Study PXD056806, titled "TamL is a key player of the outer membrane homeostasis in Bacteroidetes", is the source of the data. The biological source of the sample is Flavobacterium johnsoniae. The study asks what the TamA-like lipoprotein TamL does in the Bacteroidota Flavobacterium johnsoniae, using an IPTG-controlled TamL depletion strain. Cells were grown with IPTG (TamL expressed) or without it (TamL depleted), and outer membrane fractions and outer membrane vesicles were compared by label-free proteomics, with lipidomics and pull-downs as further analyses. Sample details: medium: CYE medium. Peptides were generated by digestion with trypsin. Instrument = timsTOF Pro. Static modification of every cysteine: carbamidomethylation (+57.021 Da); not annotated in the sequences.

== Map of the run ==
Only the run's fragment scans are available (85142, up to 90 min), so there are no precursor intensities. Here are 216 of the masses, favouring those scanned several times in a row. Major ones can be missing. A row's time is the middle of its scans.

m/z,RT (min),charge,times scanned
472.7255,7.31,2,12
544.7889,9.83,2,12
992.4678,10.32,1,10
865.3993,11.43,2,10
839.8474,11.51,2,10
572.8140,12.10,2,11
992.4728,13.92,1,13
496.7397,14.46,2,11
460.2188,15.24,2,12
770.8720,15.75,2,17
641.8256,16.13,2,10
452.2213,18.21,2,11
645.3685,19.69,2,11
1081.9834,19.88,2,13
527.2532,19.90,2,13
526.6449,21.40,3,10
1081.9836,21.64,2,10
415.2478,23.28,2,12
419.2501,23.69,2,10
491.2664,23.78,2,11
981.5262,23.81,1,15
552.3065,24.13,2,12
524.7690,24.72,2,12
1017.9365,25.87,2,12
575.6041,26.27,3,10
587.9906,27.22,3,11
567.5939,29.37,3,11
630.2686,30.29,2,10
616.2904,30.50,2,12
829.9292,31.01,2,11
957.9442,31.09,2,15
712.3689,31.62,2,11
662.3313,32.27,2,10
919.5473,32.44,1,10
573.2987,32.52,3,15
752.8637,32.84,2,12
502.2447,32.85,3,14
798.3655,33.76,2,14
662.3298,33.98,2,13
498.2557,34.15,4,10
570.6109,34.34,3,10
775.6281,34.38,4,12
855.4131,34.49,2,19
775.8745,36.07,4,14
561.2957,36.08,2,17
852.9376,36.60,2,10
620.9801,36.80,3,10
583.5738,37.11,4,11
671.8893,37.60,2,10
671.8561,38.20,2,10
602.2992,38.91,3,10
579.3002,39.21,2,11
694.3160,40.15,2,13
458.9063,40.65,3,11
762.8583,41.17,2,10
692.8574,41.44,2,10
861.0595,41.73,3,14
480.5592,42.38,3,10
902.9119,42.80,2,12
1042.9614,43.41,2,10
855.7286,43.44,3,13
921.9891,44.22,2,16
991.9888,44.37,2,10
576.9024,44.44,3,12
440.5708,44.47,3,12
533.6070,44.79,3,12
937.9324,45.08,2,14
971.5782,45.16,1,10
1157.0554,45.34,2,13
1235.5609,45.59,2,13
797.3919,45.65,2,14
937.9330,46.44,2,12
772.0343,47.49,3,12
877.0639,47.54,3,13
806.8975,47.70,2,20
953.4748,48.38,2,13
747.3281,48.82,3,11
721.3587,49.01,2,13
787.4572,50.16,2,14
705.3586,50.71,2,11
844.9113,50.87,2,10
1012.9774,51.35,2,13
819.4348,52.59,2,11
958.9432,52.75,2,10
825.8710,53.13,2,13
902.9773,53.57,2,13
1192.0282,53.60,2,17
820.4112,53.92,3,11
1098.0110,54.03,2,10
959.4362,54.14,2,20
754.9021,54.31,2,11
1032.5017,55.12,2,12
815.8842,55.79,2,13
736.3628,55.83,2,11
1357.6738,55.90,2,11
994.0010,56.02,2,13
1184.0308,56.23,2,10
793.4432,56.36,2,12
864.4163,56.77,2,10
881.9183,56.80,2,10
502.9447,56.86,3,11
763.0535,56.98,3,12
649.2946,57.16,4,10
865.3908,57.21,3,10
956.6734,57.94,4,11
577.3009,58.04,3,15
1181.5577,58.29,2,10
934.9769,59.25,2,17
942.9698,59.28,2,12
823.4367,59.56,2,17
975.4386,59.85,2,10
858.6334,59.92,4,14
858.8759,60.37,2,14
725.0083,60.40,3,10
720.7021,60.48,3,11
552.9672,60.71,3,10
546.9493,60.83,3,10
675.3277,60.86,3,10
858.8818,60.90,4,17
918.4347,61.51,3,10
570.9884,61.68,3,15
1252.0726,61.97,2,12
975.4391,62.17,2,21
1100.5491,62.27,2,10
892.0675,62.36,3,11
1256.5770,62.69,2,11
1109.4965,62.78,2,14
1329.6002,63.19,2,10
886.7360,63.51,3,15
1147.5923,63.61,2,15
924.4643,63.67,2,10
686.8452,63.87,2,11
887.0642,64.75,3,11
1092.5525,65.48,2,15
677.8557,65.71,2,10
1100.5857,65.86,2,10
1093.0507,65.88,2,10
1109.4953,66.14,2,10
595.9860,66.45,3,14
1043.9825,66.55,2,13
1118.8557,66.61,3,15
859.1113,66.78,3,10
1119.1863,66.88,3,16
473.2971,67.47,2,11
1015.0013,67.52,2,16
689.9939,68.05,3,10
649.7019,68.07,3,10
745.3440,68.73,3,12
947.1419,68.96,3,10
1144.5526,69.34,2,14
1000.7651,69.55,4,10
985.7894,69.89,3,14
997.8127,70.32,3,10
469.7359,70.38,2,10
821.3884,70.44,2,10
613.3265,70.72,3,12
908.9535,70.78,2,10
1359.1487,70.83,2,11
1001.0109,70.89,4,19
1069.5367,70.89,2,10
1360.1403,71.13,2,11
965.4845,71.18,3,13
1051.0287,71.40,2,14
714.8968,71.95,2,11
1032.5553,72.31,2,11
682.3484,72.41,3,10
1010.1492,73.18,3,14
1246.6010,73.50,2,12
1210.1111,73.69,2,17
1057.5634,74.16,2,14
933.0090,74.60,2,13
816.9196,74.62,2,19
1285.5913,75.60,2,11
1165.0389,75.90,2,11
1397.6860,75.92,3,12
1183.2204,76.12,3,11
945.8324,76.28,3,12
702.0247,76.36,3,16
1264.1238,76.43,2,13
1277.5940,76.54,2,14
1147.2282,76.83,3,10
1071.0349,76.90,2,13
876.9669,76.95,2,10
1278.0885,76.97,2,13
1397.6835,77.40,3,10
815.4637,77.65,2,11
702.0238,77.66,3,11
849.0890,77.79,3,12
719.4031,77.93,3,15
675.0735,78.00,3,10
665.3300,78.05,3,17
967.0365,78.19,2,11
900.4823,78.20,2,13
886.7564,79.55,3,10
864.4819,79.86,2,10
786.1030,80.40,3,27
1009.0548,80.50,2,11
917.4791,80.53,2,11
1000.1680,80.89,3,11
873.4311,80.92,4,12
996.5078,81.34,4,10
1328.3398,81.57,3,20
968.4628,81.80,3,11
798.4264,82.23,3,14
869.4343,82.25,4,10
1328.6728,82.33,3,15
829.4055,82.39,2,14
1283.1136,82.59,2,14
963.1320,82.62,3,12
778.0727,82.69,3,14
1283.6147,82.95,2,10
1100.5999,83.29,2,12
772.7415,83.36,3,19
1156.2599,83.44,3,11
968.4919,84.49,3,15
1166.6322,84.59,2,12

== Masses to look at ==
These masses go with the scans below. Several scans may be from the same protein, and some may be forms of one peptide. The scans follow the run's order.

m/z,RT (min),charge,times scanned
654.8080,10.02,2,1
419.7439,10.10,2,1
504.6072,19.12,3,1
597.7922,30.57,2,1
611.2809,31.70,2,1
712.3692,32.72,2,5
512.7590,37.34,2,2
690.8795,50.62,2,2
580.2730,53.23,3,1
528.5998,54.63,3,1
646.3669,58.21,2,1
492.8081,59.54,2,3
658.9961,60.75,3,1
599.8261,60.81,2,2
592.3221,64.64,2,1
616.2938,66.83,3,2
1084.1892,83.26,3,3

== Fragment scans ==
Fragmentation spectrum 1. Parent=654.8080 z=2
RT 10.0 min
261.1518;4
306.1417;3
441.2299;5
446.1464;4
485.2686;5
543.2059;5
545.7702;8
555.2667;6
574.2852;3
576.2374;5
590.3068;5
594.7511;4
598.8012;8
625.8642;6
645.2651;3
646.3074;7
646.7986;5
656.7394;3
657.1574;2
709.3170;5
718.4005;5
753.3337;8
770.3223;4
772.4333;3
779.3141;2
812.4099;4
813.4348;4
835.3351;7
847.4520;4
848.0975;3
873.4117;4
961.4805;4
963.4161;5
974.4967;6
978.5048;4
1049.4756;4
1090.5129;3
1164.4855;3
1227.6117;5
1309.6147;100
Peak annotations: {"y2": 261.1518, "y4-H2O": 485.2686, "y5": 590.3068, "y6": 718.4005, "y7": 847.4520, "y9-NH3": 1090.5129}
Interpretation: SNEMEKSELNK
Probability: 90%

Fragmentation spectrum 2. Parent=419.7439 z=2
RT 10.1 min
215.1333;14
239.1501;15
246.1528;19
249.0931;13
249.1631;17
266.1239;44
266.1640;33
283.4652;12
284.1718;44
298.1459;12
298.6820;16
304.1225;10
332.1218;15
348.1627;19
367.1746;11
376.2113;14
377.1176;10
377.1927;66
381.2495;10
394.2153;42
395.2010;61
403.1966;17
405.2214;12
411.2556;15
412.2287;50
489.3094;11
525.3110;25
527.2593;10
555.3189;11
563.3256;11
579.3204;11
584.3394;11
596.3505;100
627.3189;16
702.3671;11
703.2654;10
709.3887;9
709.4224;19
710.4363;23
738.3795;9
Peak annotations: {"y2": 284.1718, "y5++": 298.6820, "y3-NH3": 395.2010, "y3": 412.2287, "y4": 525.3110, "b5": 555.3189, "y5-NH3": 579.3204, "y5": 596.3505, "y6": 709.4224}
Interpretation: ELAIQHK
Probability: 99%

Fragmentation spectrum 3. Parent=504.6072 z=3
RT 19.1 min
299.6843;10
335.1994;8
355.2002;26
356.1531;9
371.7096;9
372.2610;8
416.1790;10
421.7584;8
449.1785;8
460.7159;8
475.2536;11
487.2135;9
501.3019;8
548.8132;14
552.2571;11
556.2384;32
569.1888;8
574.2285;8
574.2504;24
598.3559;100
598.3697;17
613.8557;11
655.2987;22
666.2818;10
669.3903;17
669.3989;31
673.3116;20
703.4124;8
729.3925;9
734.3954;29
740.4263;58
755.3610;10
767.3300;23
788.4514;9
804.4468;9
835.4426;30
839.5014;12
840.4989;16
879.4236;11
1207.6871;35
Peak annotations: {"y5++": 299.6843, "y6++": 335.1994, "int PEK": 355.2002, "y3": 372.2610, "b4": 416.1790, "y4": 501.3019, "y11++": 548.8132, "b6-H2O": 556.2384, "b6": 574.2504, "y5": 598.3559, "b7-H2O": 655.2987, "y6": 669.3903, "b7": 673.3116, "y7": 740.4263, "b8-NH3": 755.3610, "y8": 839.5014, "y12-H2O": 1207.6871}
Interpretation: QSAESAVVAAPEKPK
Probability: 99%

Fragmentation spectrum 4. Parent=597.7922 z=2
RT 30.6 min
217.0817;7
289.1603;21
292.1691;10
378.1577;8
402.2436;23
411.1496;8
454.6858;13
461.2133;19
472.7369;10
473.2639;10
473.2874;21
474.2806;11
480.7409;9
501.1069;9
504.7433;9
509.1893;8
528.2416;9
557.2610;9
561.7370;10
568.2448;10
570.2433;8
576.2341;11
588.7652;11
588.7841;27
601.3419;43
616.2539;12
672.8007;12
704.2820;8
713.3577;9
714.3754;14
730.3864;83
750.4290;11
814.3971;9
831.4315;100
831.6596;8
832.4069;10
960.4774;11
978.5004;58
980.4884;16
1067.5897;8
Peak annotations: {"b2": 217.0817, "y2": 289.1603, "y3": 402.2436, "y4": 473.2874, "b5-H2O": 576.2341, "precursor-H2O++": 588.7841, "y5": 601.3419, "b6-H2O": 704.2820, "y6-NH3": 713.3577, "y6": 730.3864, "y7-NH3": 814.3971, "y7": 831.4315, "y8-H2O": 960.4774, "y8": 978.5004}
Interpretation: SEFTEQALNR
Probability: 99%

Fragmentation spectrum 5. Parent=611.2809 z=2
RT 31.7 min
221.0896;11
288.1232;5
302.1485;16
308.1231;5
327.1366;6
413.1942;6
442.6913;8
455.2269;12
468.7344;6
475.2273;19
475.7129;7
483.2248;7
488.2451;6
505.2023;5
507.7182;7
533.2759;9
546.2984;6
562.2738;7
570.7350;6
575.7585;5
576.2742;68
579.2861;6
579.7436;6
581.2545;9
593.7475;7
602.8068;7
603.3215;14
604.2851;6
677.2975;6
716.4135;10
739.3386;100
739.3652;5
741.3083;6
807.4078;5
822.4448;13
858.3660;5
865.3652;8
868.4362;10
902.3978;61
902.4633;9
Peak annotations: {"b3-H2O": 302.1485, "int YY": 327.1366, "a4": 455.2269, "y4": 475.2273, "b4": 483.2248, "y9++": 575.7585, "y5": 576.2742, "y6": 739.3386, "y7": 902.3978}
Interpretation: ATFYYTANDR
Probability: 99%

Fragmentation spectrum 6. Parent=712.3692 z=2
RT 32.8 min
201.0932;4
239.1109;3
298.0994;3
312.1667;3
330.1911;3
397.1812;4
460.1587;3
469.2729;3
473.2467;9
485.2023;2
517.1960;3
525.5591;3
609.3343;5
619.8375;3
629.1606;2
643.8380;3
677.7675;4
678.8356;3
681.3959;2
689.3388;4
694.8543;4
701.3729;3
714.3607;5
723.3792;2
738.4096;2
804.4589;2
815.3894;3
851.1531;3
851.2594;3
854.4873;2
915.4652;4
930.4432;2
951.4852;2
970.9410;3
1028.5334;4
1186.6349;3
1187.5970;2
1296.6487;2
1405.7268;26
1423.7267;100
Peak annotations: {"y6": 738.4096, "b8": 915.4652, "precursor": 1423.7267}
Interpretation: NRTAENKTAYQK
Probability: 55%

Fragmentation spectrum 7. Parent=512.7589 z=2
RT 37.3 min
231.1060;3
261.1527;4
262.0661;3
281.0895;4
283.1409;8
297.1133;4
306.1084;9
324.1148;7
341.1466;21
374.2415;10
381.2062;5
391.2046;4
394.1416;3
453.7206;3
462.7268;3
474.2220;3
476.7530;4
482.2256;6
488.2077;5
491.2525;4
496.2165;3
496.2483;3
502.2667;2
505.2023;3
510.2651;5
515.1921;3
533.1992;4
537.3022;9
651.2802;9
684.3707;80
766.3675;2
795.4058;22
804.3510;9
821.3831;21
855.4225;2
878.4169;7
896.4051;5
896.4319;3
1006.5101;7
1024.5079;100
Peak annotations: -
Interpretation: no reliable match

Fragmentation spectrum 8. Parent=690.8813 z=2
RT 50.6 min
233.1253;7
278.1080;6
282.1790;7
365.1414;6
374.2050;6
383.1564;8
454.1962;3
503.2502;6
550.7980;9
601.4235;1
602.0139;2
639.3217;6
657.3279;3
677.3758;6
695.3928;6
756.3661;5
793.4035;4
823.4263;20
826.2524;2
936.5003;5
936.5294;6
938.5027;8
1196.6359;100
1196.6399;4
Peak annotations: {"b3": 282.1790, "int IPY": 374.2050, "int PYLE": 503.2502, "y7": 823.4263, "y8": 936.5294, "y10": 1196.6359}
Interpretation: AIPYLEQYAGKK
Probability: 90%

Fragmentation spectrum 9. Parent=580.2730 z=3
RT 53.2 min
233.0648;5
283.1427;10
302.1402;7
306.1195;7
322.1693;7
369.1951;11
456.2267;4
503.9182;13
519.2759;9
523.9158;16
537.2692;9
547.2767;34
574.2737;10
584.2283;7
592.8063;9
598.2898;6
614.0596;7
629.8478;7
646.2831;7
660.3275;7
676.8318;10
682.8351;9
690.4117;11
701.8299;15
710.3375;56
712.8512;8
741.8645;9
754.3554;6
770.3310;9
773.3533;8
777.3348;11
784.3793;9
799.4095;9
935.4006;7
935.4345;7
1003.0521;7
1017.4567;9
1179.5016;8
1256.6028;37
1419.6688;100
Peak annotations: {"y9++": 547.2767, "precursor-H2O+++": 574.2737, "b5": 646.2831, "y11-NH3++": 701.8299, "y11++": 710.3375, "y10": 1256.6028, "y11": 1419.6688}
Interpretation: ATFYYTANDRVDFR
Probability: 60%

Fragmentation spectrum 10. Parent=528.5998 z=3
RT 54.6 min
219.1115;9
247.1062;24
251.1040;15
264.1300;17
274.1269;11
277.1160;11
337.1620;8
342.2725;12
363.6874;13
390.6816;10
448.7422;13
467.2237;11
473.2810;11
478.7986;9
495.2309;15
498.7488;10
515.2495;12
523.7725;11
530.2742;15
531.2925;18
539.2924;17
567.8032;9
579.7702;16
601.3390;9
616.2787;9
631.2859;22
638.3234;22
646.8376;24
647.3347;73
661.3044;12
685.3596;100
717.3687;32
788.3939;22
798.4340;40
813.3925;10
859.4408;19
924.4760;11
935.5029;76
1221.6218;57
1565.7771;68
Peak annotations: {"int AQH": 337.1620, "b9-NH3++": 515.2495, "y8-NH3++": 523.7725, "y9++": 567.8032, "b10-NH3++": 579.7702, "b6-H2O": 631.2859, "y11-NH3++": 638.3234, "y11++": 646.8376, "b11-NH3++": 661.3044, "y5": 685.3596, "y7": 935.5029, "y10": 1221.6218}
Interpretation: QYASAQHIFEYVK
Probability: 99%

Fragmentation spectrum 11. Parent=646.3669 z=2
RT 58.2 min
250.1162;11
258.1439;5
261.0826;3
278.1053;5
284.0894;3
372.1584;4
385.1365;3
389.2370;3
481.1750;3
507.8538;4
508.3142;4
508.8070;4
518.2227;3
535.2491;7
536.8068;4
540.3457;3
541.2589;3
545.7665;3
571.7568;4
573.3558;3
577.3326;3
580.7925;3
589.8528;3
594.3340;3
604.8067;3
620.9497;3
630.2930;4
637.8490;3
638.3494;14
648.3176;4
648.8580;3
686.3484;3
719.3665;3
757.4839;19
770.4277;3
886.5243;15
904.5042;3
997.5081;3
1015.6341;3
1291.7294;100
Peak annotations: {"a2": 250.1162, "y2-H2O": 258.1439, "b2-NH3": 261.0826, "y3": 389.2370, "b4-NH3": 518.2227, "b4": 535.2491, "y5": 573.3558, "precursor-NH3++": 637.8490, "b6": 719.3665, "y7": 757.4839, "y8": 886.5243}
Interpretation: NYKEALALLEK
Probability: 90%

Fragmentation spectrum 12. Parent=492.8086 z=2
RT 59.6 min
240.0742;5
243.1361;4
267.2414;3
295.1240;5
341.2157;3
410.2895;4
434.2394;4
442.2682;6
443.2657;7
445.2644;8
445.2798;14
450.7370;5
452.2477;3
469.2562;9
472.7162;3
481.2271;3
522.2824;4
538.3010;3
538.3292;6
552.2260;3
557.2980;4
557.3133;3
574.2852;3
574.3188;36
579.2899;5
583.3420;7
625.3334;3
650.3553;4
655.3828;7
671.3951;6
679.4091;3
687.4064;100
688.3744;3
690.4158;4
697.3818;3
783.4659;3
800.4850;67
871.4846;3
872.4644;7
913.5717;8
Peak annotations: {"int LE": 243.1361, "y4": 445.2798, "y5-NH3": 557.2980, "y5": 574.3188, "y6": 687.4064, "y7-NH3": 783.4659, "y7": 800.4850, "y8": 913.5717}
Interpretation: ALILENIAK
Probability: 99%

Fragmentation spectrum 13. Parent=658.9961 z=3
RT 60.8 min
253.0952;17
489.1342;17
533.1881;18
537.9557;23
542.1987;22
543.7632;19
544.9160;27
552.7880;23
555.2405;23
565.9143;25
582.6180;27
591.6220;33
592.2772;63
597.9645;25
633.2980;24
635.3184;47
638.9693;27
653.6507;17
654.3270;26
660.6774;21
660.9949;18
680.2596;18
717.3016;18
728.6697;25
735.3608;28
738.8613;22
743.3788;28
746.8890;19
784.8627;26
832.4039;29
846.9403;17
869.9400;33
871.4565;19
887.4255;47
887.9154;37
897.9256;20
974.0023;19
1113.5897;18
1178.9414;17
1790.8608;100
Peak annotations: {"y9++": 543.7632, "y12++": 738.8613, "y6": 743.3788, "b7-H2O": 871.4565, "y14-NH3++": 887.4255, "y14": 1790.8608}
Interpretation: ALQWFDKVDESYMSKK
Probability: 90%

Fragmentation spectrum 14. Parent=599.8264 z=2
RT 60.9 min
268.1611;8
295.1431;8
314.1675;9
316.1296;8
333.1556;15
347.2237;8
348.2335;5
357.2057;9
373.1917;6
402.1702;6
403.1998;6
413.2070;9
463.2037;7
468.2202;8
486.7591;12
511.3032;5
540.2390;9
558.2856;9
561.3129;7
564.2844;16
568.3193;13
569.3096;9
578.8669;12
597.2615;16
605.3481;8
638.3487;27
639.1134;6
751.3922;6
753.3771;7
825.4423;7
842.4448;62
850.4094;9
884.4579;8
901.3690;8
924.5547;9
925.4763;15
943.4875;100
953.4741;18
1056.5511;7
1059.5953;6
Peak annotations: {"int GFAG": 333.1556, "y3": 347.2237, "y8-NH3++": 413.2070, "b6": 561.3129, "y6": 638.3487, "y8": 842.4448, "y9-H2O": 925.4763, "y9": 943.4875}
Interpretation: AAITGFAGYISK
Probability: 90%

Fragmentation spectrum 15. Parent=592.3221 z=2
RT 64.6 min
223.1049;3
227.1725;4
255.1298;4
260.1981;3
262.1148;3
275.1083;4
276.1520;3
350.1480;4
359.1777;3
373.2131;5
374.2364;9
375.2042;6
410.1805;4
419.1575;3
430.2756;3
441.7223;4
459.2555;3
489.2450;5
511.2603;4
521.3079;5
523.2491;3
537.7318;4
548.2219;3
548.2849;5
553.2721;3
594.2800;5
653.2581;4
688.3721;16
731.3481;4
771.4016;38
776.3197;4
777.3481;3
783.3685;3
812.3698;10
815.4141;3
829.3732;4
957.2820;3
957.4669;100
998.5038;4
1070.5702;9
Peak annotations: {"b2": 227.1725, "y2": 260.1981, "y3": 374.2364, "int FNL": 375.2042, "y7-H2O++": 441.7223, "y4": 521.3079, "y6": 771.4016, "y8": 957.4669, "y9": 1070.5702}
Interpretation: IIGESYFNLK
Probability: 99%

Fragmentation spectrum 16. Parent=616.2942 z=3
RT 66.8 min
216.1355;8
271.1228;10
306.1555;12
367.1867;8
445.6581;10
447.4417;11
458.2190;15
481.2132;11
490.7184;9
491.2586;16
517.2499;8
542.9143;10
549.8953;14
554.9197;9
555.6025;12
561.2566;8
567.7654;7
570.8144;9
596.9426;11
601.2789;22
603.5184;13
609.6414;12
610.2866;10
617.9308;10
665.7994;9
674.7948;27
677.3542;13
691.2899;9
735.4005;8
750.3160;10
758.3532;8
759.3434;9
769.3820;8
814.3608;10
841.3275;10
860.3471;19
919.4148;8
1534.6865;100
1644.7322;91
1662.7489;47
Peak annotations: {"y2-H2O": 216.1355, "y13+++": 554.9197, "y10++": 601.2789, "precursor-H2O+++": 610.2866, "y11-H2O++": 665.7994, "y11++": 674.7948, "y12-NH3++": 759.3434, "y7-H2O": 841.3275, "y12": 1534.6865, "y13-H2O": 1644.7322, "y13": 1662.7489}
Interpretation: ALQWFDKVDESYMSK
Probability: 90%

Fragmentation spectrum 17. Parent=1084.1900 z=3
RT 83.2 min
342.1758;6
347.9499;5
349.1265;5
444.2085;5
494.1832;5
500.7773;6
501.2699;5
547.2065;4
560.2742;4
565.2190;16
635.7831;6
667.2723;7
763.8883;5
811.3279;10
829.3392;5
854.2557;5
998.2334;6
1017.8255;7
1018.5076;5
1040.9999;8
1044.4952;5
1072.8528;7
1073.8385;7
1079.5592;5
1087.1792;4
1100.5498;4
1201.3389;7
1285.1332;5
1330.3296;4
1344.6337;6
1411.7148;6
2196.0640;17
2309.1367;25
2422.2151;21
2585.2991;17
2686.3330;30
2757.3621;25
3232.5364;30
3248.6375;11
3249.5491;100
Peak annotations: {"int INN": 342.1758, "int DEAK": 444.2085, "b4": 494.1832, "y9++": 500.7773, "b5-H2O": 547.2065, "b5": 565.2190, "b7-H2O": 811.3279, "b7": 829.3392, "y18++": 1040.9999, "y19": 2196.0640, "y20": 2309.1367, "y21": 2422.2151, "y22": 2585.2991, "y23": 2686.3330, "y24": 2757.3621}
Interpretation: DSYQATYILDNVINNFTDYPDVVDEAKK
Probability: 90%

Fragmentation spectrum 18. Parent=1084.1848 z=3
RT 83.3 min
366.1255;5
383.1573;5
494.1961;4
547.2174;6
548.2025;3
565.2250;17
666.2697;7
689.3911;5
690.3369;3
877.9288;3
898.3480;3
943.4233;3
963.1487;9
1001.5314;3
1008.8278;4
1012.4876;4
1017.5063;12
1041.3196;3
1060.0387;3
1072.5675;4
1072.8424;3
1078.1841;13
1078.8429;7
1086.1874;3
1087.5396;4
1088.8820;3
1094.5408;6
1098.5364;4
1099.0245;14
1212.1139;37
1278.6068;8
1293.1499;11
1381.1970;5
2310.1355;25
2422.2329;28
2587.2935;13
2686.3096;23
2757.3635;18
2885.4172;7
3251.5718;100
Same precursor as scan 17 and at about the same time. The peaks in common include scan 17's b4, b5, y21, y23 and y24.
Peak annotations: {"b3": 366.1255, "b4": 494.1961, "b5-H2O": 547.2174, "b5-NH3": 548.2025, "b5": 565.2250, "b6": 666.2697, "y6": 689.3911, "y12++": 690.3369, "y15++": 877.9288, "precursor-H2O+++": 1078.1841, "y19++": 1098.5364, "y11": 1278.6068, "y22++": 1293.1499, "y21": 2422.2329, "y23": 2686.3096, "y24": 2757.3635, "y25": 2885.4172}
Interpretation: DSYQATYILDNVINNFTDYPDVVDEAKK
Probability: 90%

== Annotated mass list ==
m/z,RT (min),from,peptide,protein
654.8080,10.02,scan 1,SNEMEKSELNK,Tetratricopeptide TPR_2 repeat protein (A5FHQ3)
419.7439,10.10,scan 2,ELAIQHK,fjo17
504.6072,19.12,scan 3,QSAESAVVAAPEKPK,fjo17
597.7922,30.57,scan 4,SEFTEQALNR,Tetratricopeptide TPR_2 repeat protein (A5FHQ3)
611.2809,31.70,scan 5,ATFYYTANDR,fjo17
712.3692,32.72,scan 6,NRTAENKTAYQK (uncertain),"a variant or close relative of Tetratricopeptide TPR_2 repeat protein (A5FHQ3), if the peptide is right"
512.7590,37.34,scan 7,unknown,-
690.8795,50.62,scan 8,AIPYLEQYAGKK,Tetratricopeptide TPR_2 repeat protein (A5FHQ3)
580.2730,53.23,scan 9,ATFYYTANDRVDFR (uncertain),"fjo17, if the peptide is right"
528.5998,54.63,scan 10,QYASAQHIFEYVK,Tetratricopeptide TPR_2 repeat protein (A5FHQ3)
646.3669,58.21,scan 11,NYKEALALLEK,Tetratricopeptide TPR_2 repeat protein (A5FHQ3)
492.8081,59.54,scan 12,ALILENIAK,cAMP-binding domain of CRP or a regulatory subunit of cAMP-dependent protein kinases (A0A1M5FYL6)
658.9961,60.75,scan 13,ALQWFDKVDESYMSKK,Tetratricopeptide TPR_2 repeat protein (A5FHQ3)
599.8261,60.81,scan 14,AAITGFAGYISK,Tetratricopeptide TPR_2 repeat protein (A5FHQ3)
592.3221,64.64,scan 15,IIGESYFNLK,Tetratricopeptide TPR_2 repeat protein (A5FHQ3)
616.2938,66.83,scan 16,ALQWFDKVDESYMSK,Tetratricopeptide TPR_2 repeat protein (A5FHQ3)
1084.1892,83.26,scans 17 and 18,DSYQATYILDNVINNFTDYPDVVDEAKK,Tetratricopeptide TPR_2 repeat protein (A5FHQ3)

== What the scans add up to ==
- Scans 1, 4, 8, 10, 11, 13, 14, 15, 16, 17 and 18: 10 peptides of Tetratricopeptide TPR_2 repeat protein (Fjoh_2246, A5FHQ3). These scans cover residues 45-57, 122-137, 238-258, 263-274, 404-414, 740-751, 791-800 and 959-986 of its 1004 residues. Scan 6 may belong here too.
- Scans 2, 3 and 5: 3 peptides of Fjo17 (fjo17, Q8KRP1). These scans cover residues 106-112, 129-138 and 337-351 of its 417 residues. Scan 9 may belong here too.